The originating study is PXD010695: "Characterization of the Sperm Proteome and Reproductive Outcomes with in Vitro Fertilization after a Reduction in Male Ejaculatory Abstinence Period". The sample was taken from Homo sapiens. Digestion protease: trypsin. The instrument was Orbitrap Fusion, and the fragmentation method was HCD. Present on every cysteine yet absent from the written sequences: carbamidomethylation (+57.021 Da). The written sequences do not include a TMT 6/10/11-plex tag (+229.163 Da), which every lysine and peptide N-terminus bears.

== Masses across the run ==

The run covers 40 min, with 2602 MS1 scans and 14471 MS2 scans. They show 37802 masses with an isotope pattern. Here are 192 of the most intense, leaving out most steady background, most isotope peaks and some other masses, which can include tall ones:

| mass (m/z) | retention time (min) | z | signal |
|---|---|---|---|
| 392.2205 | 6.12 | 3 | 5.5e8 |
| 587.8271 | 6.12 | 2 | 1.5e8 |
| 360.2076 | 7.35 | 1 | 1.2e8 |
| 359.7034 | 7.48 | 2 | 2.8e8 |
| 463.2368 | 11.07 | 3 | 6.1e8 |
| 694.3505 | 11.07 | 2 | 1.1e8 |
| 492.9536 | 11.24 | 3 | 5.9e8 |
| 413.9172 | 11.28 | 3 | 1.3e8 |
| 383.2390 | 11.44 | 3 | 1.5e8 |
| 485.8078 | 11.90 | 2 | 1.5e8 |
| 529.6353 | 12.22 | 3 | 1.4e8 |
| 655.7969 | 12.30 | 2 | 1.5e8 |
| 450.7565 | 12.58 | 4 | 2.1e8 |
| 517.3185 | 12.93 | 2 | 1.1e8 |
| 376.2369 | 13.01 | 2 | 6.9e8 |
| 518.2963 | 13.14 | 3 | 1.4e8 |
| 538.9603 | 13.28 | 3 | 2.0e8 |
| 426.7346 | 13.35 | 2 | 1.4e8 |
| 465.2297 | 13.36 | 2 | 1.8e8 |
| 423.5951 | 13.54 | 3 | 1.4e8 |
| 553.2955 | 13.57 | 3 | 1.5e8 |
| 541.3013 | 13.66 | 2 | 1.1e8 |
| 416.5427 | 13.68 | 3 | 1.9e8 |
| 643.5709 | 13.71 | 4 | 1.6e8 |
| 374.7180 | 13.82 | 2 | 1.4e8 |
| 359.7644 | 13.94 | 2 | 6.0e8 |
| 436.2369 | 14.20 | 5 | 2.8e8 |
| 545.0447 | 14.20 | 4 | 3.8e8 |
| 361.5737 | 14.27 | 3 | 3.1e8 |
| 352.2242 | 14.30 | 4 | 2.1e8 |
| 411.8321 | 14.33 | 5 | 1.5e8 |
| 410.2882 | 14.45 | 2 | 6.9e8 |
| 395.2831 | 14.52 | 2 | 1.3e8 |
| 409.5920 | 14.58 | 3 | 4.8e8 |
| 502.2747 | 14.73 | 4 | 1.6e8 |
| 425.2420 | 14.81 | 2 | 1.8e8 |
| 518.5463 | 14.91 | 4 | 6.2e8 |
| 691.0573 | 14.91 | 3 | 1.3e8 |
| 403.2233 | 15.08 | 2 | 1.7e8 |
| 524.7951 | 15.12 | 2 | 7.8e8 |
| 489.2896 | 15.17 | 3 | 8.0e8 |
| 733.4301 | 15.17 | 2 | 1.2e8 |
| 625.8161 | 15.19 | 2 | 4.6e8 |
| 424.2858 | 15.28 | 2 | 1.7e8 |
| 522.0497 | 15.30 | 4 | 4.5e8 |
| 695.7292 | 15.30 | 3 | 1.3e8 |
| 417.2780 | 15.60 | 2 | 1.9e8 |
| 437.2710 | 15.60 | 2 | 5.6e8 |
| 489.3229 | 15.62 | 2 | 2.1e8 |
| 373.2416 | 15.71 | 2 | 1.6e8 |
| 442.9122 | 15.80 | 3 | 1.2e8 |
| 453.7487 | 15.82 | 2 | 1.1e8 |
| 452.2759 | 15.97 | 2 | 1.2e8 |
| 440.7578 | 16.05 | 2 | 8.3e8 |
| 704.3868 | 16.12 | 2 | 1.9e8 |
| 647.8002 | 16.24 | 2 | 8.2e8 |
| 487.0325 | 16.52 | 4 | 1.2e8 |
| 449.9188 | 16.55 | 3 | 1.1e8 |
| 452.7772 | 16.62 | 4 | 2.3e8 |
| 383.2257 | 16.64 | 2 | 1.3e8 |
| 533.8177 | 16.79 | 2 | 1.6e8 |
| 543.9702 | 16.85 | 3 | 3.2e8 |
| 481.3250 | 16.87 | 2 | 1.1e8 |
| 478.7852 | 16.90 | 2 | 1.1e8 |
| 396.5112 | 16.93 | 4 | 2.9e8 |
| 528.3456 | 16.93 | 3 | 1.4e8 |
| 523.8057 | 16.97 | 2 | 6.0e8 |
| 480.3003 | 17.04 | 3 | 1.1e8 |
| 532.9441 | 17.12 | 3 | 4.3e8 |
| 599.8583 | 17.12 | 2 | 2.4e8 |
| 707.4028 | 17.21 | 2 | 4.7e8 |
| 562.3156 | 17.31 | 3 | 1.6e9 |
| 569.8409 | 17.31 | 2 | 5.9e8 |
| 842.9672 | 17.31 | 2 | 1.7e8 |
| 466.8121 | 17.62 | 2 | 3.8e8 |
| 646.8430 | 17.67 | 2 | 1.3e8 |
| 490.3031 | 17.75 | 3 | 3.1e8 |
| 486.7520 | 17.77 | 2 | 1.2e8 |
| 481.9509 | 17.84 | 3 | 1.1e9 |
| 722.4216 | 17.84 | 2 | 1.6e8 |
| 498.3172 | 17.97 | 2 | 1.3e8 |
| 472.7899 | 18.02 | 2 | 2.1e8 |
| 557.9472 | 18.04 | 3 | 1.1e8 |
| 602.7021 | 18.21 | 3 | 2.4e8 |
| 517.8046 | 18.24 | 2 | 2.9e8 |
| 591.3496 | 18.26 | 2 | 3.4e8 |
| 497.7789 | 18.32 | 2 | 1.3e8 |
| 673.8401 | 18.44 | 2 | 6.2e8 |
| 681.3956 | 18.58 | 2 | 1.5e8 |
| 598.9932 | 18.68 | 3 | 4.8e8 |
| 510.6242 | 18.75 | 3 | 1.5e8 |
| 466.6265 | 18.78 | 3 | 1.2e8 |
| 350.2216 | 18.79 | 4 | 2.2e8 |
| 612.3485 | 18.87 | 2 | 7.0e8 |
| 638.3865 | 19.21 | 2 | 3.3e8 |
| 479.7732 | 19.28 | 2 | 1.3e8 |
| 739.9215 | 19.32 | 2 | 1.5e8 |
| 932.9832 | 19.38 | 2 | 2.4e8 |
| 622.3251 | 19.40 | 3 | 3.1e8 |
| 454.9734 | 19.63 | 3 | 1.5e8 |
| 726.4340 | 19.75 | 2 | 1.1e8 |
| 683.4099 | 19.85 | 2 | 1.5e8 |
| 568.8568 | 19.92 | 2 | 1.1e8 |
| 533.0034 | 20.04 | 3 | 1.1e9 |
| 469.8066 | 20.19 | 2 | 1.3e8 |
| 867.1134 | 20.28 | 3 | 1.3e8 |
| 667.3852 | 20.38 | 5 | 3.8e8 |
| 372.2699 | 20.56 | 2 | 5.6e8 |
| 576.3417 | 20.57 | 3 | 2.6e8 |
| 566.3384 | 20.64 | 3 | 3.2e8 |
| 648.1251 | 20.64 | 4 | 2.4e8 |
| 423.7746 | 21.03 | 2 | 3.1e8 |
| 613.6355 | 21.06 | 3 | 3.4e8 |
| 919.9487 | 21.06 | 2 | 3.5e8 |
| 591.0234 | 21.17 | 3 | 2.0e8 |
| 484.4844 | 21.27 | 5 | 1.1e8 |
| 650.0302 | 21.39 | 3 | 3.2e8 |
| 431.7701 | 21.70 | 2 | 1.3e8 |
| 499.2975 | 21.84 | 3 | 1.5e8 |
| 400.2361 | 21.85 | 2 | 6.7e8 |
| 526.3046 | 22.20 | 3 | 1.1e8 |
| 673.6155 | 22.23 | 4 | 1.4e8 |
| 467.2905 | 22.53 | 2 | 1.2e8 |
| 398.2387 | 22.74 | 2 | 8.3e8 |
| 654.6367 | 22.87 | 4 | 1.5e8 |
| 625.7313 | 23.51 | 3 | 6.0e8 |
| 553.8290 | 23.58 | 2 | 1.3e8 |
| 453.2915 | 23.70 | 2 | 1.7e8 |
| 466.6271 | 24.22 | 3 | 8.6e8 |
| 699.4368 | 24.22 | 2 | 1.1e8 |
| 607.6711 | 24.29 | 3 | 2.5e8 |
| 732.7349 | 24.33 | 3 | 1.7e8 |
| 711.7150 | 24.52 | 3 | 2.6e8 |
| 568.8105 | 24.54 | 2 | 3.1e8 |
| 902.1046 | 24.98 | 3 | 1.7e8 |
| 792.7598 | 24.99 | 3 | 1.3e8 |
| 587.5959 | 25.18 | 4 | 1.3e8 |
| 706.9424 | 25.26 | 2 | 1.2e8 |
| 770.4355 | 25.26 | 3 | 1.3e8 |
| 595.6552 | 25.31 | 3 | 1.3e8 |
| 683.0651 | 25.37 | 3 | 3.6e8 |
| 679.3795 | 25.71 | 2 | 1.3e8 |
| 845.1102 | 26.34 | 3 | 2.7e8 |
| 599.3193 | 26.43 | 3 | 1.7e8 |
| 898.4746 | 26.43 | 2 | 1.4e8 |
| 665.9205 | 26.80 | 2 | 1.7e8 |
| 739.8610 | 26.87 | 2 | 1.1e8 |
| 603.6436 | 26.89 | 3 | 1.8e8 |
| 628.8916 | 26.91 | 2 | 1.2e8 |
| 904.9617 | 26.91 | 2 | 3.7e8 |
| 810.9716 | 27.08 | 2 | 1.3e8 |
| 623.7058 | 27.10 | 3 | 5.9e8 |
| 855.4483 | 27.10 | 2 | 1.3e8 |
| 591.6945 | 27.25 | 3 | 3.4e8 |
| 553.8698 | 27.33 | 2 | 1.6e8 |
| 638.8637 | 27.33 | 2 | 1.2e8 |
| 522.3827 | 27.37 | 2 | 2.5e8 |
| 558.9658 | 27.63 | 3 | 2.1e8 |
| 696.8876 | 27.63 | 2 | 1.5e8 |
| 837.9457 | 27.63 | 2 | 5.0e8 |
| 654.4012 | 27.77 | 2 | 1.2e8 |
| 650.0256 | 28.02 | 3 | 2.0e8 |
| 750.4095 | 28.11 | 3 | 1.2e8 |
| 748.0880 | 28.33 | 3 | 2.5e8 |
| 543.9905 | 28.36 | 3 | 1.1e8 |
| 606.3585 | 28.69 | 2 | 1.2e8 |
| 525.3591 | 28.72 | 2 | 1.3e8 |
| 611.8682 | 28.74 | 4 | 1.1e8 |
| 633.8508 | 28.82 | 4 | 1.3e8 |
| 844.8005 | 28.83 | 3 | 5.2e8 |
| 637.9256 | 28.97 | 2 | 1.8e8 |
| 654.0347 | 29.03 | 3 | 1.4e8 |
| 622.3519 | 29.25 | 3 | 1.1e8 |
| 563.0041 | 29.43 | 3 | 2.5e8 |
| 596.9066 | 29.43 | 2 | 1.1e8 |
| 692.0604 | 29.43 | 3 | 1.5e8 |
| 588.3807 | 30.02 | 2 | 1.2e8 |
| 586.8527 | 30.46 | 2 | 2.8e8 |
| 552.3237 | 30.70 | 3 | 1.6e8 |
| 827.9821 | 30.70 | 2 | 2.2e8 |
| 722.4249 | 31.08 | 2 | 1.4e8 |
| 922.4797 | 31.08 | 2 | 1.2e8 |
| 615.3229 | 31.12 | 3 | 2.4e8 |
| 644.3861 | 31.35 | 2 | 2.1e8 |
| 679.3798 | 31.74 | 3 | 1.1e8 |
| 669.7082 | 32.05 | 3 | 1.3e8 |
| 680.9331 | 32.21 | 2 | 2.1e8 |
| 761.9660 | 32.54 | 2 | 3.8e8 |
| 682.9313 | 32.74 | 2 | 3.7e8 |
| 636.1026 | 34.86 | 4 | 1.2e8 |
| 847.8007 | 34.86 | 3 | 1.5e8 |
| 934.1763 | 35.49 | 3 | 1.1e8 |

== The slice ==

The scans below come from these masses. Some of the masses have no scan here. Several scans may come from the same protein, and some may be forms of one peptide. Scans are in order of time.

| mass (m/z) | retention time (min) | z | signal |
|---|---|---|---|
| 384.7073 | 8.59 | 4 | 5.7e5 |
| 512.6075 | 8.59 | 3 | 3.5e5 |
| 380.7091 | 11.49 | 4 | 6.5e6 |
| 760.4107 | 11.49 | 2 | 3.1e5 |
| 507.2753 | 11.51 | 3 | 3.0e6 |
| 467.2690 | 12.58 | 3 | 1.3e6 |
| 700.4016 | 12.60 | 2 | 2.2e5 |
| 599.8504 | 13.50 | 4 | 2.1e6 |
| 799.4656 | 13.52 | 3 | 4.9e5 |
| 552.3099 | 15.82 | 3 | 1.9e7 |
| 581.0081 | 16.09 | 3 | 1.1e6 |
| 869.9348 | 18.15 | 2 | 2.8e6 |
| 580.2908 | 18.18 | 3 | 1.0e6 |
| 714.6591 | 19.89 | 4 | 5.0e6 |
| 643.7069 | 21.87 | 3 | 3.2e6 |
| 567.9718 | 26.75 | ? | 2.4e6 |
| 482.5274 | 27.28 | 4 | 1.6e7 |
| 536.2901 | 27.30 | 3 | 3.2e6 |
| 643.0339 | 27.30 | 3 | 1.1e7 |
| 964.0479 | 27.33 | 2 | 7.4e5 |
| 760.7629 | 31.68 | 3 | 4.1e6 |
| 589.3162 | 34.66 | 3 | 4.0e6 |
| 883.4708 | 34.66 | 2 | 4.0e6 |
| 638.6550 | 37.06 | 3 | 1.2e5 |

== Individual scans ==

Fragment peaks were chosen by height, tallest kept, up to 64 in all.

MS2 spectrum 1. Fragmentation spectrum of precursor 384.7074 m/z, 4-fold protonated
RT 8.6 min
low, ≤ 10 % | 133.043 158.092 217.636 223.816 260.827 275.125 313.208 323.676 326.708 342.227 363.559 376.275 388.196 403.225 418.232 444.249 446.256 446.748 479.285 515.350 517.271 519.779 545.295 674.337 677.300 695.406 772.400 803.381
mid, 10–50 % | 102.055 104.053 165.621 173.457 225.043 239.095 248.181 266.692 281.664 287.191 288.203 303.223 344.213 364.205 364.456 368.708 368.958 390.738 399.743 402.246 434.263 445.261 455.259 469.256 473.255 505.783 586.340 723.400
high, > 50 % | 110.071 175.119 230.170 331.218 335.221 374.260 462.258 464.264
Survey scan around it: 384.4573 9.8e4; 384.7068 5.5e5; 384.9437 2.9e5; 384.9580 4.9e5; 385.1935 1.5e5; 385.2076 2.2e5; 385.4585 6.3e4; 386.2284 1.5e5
Possible sequences: {"TMM[Oxidation]EEHKR": 0.99}
Annotated peaks: 102.055 imm. E | 104.053 imm. M | 110.071 imm. H | 158.092 y1-NH3 | 175.119 y1 | 223.816 y3³⁺ | 230.170 cleaved tag | 266.692 y2²⁺ | 303.223 a1 | 326.708 y3-NH3²⁺ | 331.218 b1 | 335.221 y3²⁺ | 368.708 parent-CH4SO⁴⁺ | 368.958 parent-CH4SO⁴⁺ 13C | 390.738 y4-H2O²⁺ | 399.743 y4²⁺ | 434.263 a2 | 444.249 b2-H2O | 455.259 y5-H2O²⁺ | 462.258 b2 | 464.264 y5²⁺ | 515.350 y2-NH3 | 545.295 b3-CH4SO | 674.337 b4-CH4SO | 803.381 b5-CH4SO

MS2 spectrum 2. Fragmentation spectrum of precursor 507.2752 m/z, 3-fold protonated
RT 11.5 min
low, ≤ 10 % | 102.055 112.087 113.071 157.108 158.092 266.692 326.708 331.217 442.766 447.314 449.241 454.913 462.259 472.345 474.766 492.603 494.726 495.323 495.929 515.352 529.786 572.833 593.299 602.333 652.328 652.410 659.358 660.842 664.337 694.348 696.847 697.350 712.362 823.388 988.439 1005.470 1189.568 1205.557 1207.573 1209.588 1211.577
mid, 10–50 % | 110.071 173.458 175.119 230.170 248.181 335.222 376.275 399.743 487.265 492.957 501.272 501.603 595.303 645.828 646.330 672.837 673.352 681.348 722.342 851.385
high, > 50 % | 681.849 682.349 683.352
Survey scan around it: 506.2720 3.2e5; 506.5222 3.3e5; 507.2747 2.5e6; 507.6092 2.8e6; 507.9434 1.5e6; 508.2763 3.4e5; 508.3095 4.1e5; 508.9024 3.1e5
Compared with scan 1, this peptide measures about 16.00 Da lighter. Recurring here: scan 1's b1, b2, y1, y2²⁺, y3²⁺ and y4²⁺.
Possible sequences: {"TMMEEHKR": 0.99}
Annotated peaks: 102.055 imm. E | 110.071 imm. H | 112.087 imm. R-NH3 | 157.108 y1-H2O | 158.092 y1-NH3 | 175.119 y1 | 230.170 cleaved tag | 266.692 y2²⁺ | 326.708 y3-NH3²⁺ | 331.217 b1 | 335.222 y3²⁺ | 399.743 y4²⁺ | 462.259 b2 | 494.726 b6²⁺ | 501.272 parent-H2O³⁺ | 501.603 parent-NH3³⁺ | 515.352 y2-NH3 | 529.786 y6²⁺ | 593.299 b3 | 595.303 y7²⁺ | 652.410 y3-NH3 | 673.352 b7²⁺ | 694.348 a4 | 722.342 b4 | 823.388 a5 | 851.385 b5 | 988.439 b6

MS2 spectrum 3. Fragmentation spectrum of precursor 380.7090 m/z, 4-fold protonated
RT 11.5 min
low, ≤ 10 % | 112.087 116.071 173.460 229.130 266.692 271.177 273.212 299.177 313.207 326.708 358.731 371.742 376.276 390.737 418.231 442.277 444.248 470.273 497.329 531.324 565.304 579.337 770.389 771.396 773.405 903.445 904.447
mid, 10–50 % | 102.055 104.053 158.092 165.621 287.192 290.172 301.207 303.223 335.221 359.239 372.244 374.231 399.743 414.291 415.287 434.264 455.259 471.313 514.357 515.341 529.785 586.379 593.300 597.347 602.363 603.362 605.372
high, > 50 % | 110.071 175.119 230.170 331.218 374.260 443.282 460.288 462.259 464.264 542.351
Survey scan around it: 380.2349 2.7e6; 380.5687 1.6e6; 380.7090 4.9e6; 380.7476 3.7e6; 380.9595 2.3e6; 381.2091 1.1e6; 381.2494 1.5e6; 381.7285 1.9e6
The same neutral mass as scan 2, at another charge and at about the same time. The peaks in common include that scan's b1, b2, b3, y1, y2²⁺, y3²⁺, y4²⁺ and y6²⁺.
Possible sequences: {"TMMEEHKR": 0.99}
Annotated peaks: 102.055 imm. E | 104.053 imm. M | 110.071 imm. H | 112.087 imm. R-NH3 | 158.092 y1-NH3 | 175.119 y1 | 230.170 cleaved tag | 266.692 y2²⁺ | 303.223 a1 | 326.708 y3-NH3²⁺ | 331.218 b1 | 335.221 y3²⁺ | 390.737 y4-H2O²⁺ | 399.743 y4²⁺ | 434.264 a2 | 444.248 b2-H2O | 455.259 y5-H2O²⁺ | 462.259 b2 | 464.264 y5²⁺ | 529.785 y6²⁺ | 565.304 a3 | 593.300 b3

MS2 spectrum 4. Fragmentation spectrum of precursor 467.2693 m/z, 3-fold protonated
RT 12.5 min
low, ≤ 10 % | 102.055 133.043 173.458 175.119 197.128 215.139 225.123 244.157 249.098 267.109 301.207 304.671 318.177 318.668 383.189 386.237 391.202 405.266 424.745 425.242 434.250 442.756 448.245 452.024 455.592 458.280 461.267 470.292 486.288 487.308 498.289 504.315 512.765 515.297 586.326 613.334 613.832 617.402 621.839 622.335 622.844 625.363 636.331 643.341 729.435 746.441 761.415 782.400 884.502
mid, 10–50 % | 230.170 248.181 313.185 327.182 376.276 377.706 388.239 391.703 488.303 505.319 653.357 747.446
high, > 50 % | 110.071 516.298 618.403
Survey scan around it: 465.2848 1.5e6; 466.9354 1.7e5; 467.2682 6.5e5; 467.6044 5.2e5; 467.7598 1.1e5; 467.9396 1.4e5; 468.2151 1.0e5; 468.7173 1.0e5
Possible sequences: {"ASQHELEK": 0.99}
Annotated peaks: 102.055 imm. E | 110.071 imm. H | 230.170 cleaved tag | 244.157 y2-H2O²⁺ | 249.098 int HE-H2O | 267.109 int HE | 301.207 b1 | 318.177 b4-H2O²⁺ | 318.668 b4-NH3²⁺ | 327.182 b4²⁺ | 376.276 y1 | 383.189 b5-NH3²⁺ | 388.239 b2 | 391.703 b5²⁺ | 442.756 y5²⁺ | 448.245 b6²⁺ | 461.267 parent-H2O³⁺ | 487.308 y2-H2O | 488.303 a3 | 498.289 b3-H2O | 505.319 y2 | 512.765 b7²⁺ | 516.298 b3 | 618.403 y3 | 625.363 a4 | 636.331 b4-NH3 | 653.357 b4 | 729.435 y4-H2O | 747.446 y4 | 782.400 b5 | 884.502 y5

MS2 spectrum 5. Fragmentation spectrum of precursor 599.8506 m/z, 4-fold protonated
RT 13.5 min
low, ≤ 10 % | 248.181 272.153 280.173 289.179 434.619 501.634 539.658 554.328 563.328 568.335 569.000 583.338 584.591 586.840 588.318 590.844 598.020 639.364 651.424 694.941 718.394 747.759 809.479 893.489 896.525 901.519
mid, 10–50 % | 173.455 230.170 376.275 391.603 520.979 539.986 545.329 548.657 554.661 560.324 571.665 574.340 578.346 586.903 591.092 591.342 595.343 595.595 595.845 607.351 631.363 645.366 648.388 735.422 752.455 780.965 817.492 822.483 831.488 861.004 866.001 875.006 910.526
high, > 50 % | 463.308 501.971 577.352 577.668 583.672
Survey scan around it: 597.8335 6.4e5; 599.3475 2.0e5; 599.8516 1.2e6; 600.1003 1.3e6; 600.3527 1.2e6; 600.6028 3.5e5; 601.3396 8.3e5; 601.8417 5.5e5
Possible sequences: {"KKIDESDGTSANSK": 0.99}
Annotated peaks: 230.170 cleaved tag | 280.173 y3-H2O²⁺ | 289.179 y3²⁺ | 376.275 y1 | 391.603 b4³⁺ | 434.619 b5³⁺ | 463.308 y2 | 501.971 b7³⁺ | 520.979 b8³⁺ | 554.661 b9³⁺ | 560.324 y3-NH3 | 577.352 y3 | 583.672 b10³⁺ | 586.903 b4²⁺ | 595.343 parent-H2O⁴⁺ | 595.595 parent-NH3⁴⁺ | 595.845 parent-NH3⁴⁺ 13C | 607.351 b11³⁺ | 631.363 y4-NH3 | 645.366 b12³⁺ | 648.388 y4 | 651.424 b5²⁺ | 694.941 b6²⁺ | 718.394 y5-NH3 | 735.422 y5 | 752.455 b7²⁺ | 780.965 b8²⁺ | 822.483 b9-H2O²⁺ | 831.488 b9²⁺ | 866.001 b10-H2O²⁺ | 875.006 b10²⁺ | 893.489 y7 | 901.519 b11-H2O²⁺ | 910.526 b11²⁺

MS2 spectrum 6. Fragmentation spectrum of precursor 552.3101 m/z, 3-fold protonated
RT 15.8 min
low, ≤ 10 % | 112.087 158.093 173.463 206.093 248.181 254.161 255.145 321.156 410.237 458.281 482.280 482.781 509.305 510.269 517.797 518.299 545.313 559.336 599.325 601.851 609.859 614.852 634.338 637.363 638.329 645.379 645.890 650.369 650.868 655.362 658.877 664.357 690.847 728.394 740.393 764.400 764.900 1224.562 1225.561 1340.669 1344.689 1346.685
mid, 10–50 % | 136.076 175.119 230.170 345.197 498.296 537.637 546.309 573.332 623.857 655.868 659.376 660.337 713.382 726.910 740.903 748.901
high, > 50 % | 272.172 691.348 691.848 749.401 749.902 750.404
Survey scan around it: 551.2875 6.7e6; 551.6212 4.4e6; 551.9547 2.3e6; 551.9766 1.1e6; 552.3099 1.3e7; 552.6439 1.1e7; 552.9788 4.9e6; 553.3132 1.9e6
Possible sequences: {"DLSDKQTAYR": 0.99}
Annotated peaks: 112.087 imm. R-NH3 | 136.076 imm. Y | 158.093 y1-NH3 | 175.119 y1 | 230.170 cleaved tag | 321.156 y2-NH3 | 345.197 b1 | 458.281 b2 | 498.296 y6²⁺ | 509.305 b5²⁺ | 510.269 y4 | 545.313 b3 | 546.309 parent-H2O³⁺ | 573.332 b6²⁺ | 599.325 y8²⁺ | 614.852 b7-H2O²⁺ | 623.857 b7²⁺ | 638.329 y5 | 650.369 b8-H2O²⁺ | 650.868 b8-NH3²⁺ | 655.868 y9²⁺ | 659.376 b8²⁺ | 660.337 b4 | 740.903 b9²⁺

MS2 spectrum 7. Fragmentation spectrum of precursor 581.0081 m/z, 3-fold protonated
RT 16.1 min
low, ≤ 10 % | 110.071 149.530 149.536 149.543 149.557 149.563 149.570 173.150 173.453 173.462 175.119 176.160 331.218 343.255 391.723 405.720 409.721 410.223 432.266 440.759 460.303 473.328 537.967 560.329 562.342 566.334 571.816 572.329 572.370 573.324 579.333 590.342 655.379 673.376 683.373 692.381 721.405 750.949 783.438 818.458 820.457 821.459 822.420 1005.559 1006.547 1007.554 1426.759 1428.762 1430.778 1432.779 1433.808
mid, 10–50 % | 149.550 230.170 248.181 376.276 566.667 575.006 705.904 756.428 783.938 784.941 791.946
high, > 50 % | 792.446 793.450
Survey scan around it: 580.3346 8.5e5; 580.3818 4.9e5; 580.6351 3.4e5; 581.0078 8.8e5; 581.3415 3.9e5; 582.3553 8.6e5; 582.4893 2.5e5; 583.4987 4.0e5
Possible sequences: {"TTFNEKGEK": 0.90}
Annotated peaks: 230.170 cleaved tag | 331.218 b1 | 376.276 y1 | 432.266 b2 | 460.303 y4²⁺ | 562.342 y3 | 575.006 parent-H2O³⁺ | 579.333 b3 | 590.342 b6²⁺ | 655.379 y7²⁺ | 683.373 b8²⁺ | 705.904 y8²⁺ | 822.420 b5

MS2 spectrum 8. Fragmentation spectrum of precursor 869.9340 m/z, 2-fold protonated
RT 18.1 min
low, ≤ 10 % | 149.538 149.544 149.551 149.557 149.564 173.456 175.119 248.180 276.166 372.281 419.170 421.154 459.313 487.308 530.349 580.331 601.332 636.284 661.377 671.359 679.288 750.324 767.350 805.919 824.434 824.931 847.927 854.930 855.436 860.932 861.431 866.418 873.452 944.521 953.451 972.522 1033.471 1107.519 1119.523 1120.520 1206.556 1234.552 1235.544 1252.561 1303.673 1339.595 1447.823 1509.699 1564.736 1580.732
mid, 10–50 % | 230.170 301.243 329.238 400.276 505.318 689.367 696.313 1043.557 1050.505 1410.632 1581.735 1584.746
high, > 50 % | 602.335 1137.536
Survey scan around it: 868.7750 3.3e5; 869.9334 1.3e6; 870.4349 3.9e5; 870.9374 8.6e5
Possible sequences: {"VASN[Deamidated]SPSVAPYCTR": 0.99}
Annotated peaks: 175.119 y1 | 230.170 cleaved tag | 276.166 y2 | 301.243 a1 | 329.238 b1 | 372.281 a2 | 400.276 b2 | 419.170 y3-NH3 | 421.154 int PYC | 459.313 a3 | 487.308 b3 | 602.335 b4 | 671.359 b5-H2O | 679.288 y5-NH3 | 689.367 b5 | 696.313 y5 | 750.324 y6-NH3 | 767.350 y6 | 855.436 b7-H2O | 860.932 parent-H2O²⁺ | 861.431 parent-H2O²⁺ 13C | 866.418 y7 | 873.452 b7 | 944.521 a8 | 953.451 y8 | 972.522 b8 | 1033.471 y9-NH3 | 1043.557 b9 | 1050.505 y9 | 1119.523 y10-H2O | 1120.520 y10-H2O 13C | 1137.536 y10 | 1234.552 y11-H2O | 1235.544 y11-NH3 | 1252.561 y11 | 1303.673 b11 | 1339.595 y12 | 1410.632 y13

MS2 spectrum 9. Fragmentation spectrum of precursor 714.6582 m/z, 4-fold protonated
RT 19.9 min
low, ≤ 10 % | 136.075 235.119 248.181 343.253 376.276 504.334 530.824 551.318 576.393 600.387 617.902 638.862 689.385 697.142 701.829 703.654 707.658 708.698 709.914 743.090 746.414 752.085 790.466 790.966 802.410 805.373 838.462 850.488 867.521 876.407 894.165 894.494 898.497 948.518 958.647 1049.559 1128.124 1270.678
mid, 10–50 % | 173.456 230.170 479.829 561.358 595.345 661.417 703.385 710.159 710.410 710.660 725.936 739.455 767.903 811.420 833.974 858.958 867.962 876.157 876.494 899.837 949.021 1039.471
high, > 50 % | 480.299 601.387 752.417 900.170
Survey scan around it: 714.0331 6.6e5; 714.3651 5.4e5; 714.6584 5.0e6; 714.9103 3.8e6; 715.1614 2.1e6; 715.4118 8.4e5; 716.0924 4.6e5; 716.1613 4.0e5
Possible sequences: {"IKGSDTESEESLYKPGAK": 0.99}
Annotated peaks: 136.075 imm. Y | 230.170 cleaved tag | 343.253 b1 | 376.276 y1 | 479.829 y5²⁺ | 480.299 b5²⁺ | 504.334 y3 | 530.824 b6²⁺ | 561.358 y6²⁺ | 595.345 b7²⁺ | 601.387 y4 | 617.902 y7²⁺ | 638.862 b8²⁺ | 661.417 y8²⁺ | 703.385 b9²⁺ | 710.159 parent-H2O⁴⁺ | 710.410 parent-NH3⁴⁺ | 710.660 parent-NH3⁴⁺ 13C | 725.936 y9²⁺ | 752.417 b14³⁺ | 767.903 b10²⁺ | 790.466 y10²⁺ | 790.966 y10²⁺ 13C | 802.410 b11-H2O²⁺ | 811.420 b11²⁺ | 833.974 y11²⁺ | 838.462 y17³⁺ | 858.958 b12-H2O²⁺ | 867.962 b12²⁺ | 898.497 y12²⁺ | 949.021 y13²⁺ | 958.647 y5 | 1128.124 b14²⁺

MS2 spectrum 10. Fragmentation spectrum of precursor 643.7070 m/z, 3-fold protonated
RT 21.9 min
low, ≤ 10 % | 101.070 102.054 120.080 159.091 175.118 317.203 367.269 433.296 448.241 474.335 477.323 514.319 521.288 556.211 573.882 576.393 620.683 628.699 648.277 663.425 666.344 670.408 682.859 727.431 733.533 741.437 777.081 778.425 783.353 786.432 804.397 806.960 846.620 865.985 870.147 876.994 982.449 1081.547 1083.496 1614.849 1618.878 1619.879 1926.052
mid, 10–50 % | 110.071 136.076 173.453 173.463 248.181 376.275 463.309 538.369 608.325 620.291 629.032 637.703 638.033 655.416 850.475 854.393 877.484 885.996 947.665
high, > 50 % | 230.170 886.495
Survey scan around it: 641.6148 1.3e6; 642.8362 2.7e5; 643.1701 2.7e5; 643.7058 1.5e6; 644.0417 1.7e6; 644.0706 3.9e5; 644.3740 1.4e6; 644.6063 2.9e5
Possible sequences: {"SMGDYAQTLKK": 0.99}
Annotated peaks: 101.070 imm. Q | 136.076 imm. Y | 230.170 cleaved tag | 317.203 b1 | 367.269 y2²⁺ | 376.275 y1 | 448.241 b2 | 474.335 y4²⁺ | 538.369 y5²⁺ | 573.882 y6²⁺ | 620.291 b4 | 637.703 parent-H2O³⁺ | 638.033 parent-NH3³⁺ | 655.416 y7²⁺ | 733.533 y2 | 741.437 y9²⁺ | 783.353 b5 | 806.960 y10²⁺ | 846.620 y3 | 854.393 b6 | 947.665 y4 | 982.449 b7 | 1083.496 b8

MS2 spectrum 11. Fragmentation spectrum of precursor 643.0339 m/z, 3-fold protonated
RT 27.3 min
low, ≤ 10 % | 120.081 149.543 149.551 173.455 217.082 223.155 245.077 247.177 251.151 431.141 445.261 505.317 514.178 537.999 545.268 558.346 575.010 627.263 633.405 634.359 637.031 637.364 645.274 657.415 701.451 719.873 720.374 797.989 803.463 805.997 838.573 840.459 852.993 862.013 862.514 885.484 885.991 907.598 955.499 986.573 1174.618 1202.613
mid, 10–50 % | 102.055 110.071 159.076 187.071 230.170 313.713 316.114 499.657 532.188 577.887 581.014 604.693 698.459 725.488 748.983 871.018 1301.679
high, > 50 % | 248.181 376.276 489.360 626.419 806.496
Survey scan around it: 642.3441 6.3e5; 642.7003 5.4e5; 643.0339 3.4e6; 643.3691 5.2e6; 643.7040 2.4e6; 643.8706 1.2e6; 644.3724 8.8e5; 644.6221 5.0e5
Possible sequences: {"DAEDTLQSLVHIK": 0.98}
Annotated peaks: 102.055 imm. E | 110.071 imm. H | 230.170 cleaved tag | 313.713 y3²⁺ | 316.114 int AED | 376.276 y1 | 489.360 y2 | 626.419 y3 | 637.031 parent-H2O³⁺ | 637.364 parent-NH3³⁺ | 719.873 b11²⁺ | 720.374 b11²⁺ 13C | 725.488 y4 | 838.573 y5 | 907.598 y6-H2O | 1174.618 a9 | 1202.613 b9 | 1301.679 b10

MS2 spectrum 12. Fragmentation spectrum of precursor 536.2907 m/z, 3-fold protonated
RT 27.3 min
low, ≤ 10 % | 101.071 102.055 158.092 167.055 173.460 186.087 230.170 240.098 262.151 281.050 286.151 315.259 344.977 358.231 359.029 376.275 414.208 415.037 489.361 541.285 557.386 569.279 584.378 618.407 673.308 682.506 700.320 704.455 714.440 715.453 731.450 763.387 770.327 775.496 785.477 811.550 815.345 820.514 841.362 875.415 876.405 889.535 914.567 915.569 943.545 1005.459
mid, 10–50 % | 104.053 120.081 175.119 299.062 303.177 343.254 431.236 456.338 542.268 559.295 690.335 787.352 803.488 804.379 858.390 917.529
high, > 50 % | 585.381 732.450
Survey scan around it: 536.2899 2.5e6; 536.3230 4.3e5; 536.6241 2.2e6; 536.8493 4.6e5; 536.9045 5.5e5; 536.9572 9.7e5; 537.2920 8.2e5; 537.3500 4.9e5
Possible sequences: {"IIEFANMQQQR": 0.99}
Annotated peaks: 101.071 imm. Q | 102.055 imm. E | 104.053 imm. M | 120.081 imm. F | 158.092 y1-NH3 | 175.119 y1 | 186.087 int AN | 230.170 cleaved tag | 286.151 y2-NH3 | 303.177 y2 | 315.259 a1 | 343.254 b1 | 414.208 y3-NH3 | 431.236 y3 | 456.338 b2 | 541.285 y4-H2O | 542.268 y4-NH3 | 557.386 a3 | 559.295 y4 | 585.381 b3 | 673.308 y5-NH3 | 690.335 y5 | 704.455 a4 | 714.440 b4-H2O | 732.450 b4 | 775.496 a5 | 785.477 b5-H2O | 787.352 y6-NH3 | 803.488 b5 | 804.379 y6 | 858.390 y7-NH3 | 875.415 y7 | 889.535 a6 | 917.529 b6 | 1005.459 y8-NH3

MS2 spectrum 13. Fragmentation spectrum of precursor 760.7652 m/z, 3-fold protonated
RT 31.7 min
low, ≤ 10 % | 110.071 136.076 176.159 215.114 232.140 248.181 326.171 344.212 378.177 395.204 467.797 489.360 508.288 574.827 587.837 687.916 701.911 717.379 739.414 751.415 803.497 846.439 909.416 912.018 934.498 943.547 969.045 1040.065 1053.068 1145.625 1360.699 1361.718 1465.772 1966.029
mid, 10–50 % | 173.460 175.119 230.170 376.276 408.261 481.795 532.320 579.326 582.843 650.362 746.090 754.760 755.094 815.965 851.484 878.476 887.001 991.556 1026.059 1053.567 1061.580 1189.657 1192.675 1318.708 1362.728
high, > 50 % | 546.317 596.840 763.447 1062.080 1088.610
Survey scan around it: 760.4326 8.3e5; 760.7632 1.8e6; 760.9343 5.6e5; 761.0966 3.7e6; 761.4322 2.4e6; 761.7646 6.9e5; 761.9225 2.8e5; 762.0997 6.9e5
Possible sequences: {"NNKFETPLDLAALYGR": 0.99}
Annotated peaks: 136.076 imm. Y | 175.119 y1 | 215.114 y2-NH3 | 230.170 cleaved tag | 232.140 y2 | 326.171 int PLD | 344.212 b1 | 378.177 y3-NH3 | 395.204 y3 | 408.261 b3²⁺ | 481.795 b4²⁺ | 508.288 y4 | 546.317 b5²⁺ | 579.326 y5 | 587.837 b6-H2O²⁺ | 596.840 b6²⁺ | 650.362 y6 | 701.911 b8²⁺ | 754.760 parent-H2O³⁺ | 755.094 parent-NH3³⁺ | 763.447 y7 | 815.965 b10²⁺ | 851.484 b11²⁺ | 878.476 y8 | 887.001 b12²⁺ | 912.018 y14²⁺ | 943.547 b13²⁺ | 969.045 y15²⁺ | 991.556 y9 | 1088.610 y10 | 1189.657 y11 | 1192.675 b6 | 1318.708 y12 | 1465.772 y13

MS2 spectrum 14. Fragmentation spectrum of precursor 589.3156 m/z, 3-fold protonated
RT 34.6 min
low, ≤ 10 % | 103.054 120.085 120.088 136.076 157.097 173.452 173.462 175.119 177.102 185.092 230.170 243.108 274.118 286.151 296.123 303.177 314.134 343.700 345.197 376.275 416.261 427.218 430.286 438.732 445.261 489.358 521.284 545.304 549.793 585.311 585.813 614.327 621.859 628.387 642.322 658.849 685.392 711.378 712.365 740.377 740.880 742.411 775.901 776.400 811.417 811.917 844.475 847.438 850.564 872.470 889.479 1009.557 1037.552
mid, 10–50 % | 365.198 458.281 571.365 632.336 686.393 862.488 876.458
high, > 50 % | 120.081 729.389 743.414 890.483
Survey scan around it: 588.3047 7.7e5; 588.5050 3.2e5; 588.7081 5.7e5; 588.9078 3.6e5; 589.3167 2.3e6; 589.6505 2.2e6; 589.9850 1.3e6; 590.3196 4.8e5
Possible sequences: {"DILDGFFPSELQR": 0.99}
Annotated peaks: 120.081 imm. F | 157.097 int PS-CO | 175.119 y1 | 185.092 int PS | 230.170 cleaved tag | 286.151 y2-NH3 | 296.123 int PSE-H2O | 303.177 y2 | 314.134 int PSE | 345.197 b1 | 365.198 y6²⁺ | 416.261 y3 | 427.218 int PSEL | 430.286 a2 | 438.732 y7²⁺ | 458.281 b2 | 545.304 y4 | 571.365 b3 | 614.327 y5-H2O | 632.336 y5 | 686.393 b4 | 711.378 y12²⁺ | 712.365 y6-NH3 | 729.389 y6 | 743.414 b5 | 862.488 a6 | 872.470 b6-H2O | 876.458 y7 | 890.483 b6 | 1009.557 a7 | 1037.552 b7

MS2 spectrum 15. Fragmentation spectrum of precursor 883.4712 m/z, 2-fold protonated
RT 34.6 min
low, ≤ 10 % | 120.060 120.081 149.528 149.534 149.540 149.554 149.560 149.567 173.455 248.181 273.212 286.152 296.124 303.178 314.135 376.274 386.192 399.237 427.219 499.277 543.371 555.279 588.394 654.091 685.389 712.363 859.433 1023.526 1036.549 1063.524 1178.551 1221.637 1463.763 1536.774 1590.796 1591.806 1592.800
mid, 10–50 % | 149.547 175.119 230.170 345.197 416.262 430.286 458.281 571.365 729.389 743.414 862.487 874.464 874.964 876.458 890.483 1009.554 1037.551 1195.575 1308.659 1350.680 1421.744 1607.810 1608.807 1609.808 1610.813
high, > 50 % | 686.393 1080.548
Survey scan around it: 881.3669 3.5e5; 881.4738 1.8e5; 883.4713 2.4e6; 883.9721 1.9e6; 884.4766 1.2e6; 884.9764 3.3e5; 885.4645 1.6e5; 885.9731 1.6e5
Same neutral mass as scan 14, at another charge and at about the same time. Recurring here: that scan's b5, b6, b7, y1, y2, y3, y6 and y7.
Possible sequences: {"DILDGFFPSELQR": 0.99}
Annotated peaks: 120.081 imm. F | 175.119 y1 | 230.170 cleaved tag | 286.152 y2-NH3 | 296.124 int PSE-H2O | 303.178 y2 | 314.135 int PSE | 345.197 b1 | 399.237 y3-NH3 | 416.262 y3 | 427.219 int PSEL | 430.286 a2 | 458.281 b2 | 543.371 a3 | 555.279 int PSELQ | 571.365 b3 | 686.393 b4 | 712.363 y6-NH3 | 729.389 y6 | 743.414 b5 | 859.433 y7-NH3 | 862.487 a6 | 874.464 parent-H2O²⁺ | 874.964 parent-NH3²⁺ | 876.458 y7 | 890.483 b6 | 1009.554 a7 | 1023.526 y8 | 1037.551 b7 | 1063.524 y9-NH3 | 1080.548 y9 | 1178.551 y10-NH3 | 1195.575 y10 | 1221.637 b9 | 1308.659 y11 | 1350.680 b10 | 1421.744 y12 | 1463.763 b11

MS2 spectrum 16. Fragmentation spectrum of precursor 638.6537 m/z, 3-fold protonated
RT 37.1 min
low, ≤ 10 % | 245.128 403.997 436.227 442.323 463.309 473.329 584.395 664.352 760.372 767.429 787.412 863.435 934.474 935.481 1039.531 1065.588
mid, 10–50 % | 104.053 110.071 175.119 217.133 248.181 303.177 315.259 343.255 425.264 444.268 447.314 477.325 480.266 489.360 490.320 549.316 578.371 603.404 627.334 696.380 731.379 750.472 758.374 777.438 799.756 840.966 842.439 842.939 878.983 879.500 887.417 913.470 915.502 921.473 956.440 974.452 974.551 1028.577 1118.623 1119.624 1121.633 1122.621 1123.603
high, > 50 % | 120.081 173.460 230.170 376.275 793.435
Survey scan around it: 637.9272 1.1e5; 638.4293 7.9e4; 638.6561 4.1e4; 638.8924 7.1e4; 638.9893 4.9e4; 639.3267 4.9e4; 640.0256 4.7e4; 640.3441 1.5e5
Possible sequences: {"YSFMESFPFLFNR": 0.99}
Annotated peaks: 104.053 imm. M | 120.081 imm. F | 175.119 y1 | 230.170 cleaved tag | 436.227 y3 | 480.266 b2 | 549.316 y4 | 627.334 b3 | 696.380 y5 | 758.374 b4 | 793.435 y6 | 887.417 b5 | 956.440 b6-H2O | 974.452 b6

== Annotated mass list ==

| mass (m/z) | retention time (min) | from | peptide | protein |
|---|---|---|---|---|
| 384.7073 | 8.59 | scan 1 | TMM[Oxidation]EEHKR | MNS1 |
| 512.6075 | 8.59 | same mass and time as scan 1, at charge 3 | TMM[Oxidation]EEHKR | MNS1 |
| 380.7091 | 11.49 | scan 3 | TMMEEHKR | MNS1 |
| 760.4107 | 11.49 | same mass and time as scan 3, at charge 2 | TMMEEHKR | MNS1 |
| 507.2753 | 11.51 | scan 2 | TMMEEHKR | MNS1 |
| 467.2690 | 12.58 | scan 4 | ASQHELEK | TEKT3 |
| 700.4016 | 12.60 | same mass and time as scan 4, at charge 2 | ASQHELEK | TEKT3 |
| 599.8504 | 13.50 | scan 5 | KKIDESDGTSANSK | CYLC1 |
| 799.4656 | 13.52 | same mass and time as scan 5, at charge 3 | KKIDESDGTSANSK | CYLC1 |
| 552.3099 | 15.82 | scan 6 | DLSDKQTAYR | TEKT3 |
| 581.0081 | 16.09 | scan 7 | TTFNEKGEK | CYLC1 |
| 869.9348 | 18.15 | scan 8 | VASN[Deamidated]SPSVAPYCTR | TEKT3 |
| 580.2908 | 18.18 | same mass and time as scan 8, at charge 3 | VASN[Deamidated]SPSVAPYCTR | TEKT3 |
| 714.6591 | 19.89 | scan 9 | IKGSDTESEESLYKPGAK | CYLC1 |
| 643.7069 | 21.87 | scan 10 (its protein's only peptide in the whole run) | SMGDYAQTLKK | TMEM209 (rests on one peptide) |
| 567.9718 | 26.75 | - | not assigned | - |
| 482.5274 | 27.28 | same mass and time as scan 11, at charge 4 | DAEDTLQSLVHIK | TEKT3 |
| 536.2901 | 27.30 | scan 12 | IIEFANMQQQR | MNS1 |
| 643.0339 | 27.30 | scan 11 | DAEDTLQSLVHIK | TEKT3 |
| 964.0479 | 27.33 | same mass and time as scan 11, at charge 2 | DAEDTLQSLVHIK | TEKT3 |
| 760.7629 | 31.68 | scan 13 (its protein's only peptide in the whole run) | NNKFETPLDLAALYGR | ANKS1A (rests on one peptide) |
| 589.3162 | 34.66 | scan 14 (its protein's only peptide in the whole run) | DILDGFFPSELQR | UBXN11 (rests on one peptide) |
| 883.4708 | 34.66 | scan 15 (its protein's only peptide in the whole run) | DILDGFFPSELQR | UBXN11 (rests on one peptide) |
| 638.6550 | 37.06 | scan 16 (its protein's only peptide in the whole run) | YSFMESFPFLFNR | AKAP14 (rests on one peptide) |

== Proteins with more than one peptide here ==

- Scans 1, 2, 3 and 12: 2 peptides of Meiosis-specific nuclear structural protein 1 (MNS1, Q8NEH6). These scans cover residues 161-168 and 270-280 of its 495 residues.
- Scans 4, 6, 8 and 11: 4 peptides of Tektin-3 (TEKT3, Q9BXF9). These scans cover residues 58-71, 249-266 and 440-452 of its 490 residues.
- Scans 5, 7 and 9: 3 peptides of Cylicin-1 (CYLC1, P35663). These scans cover residues 538-569 and 586-594 of its 651 residues.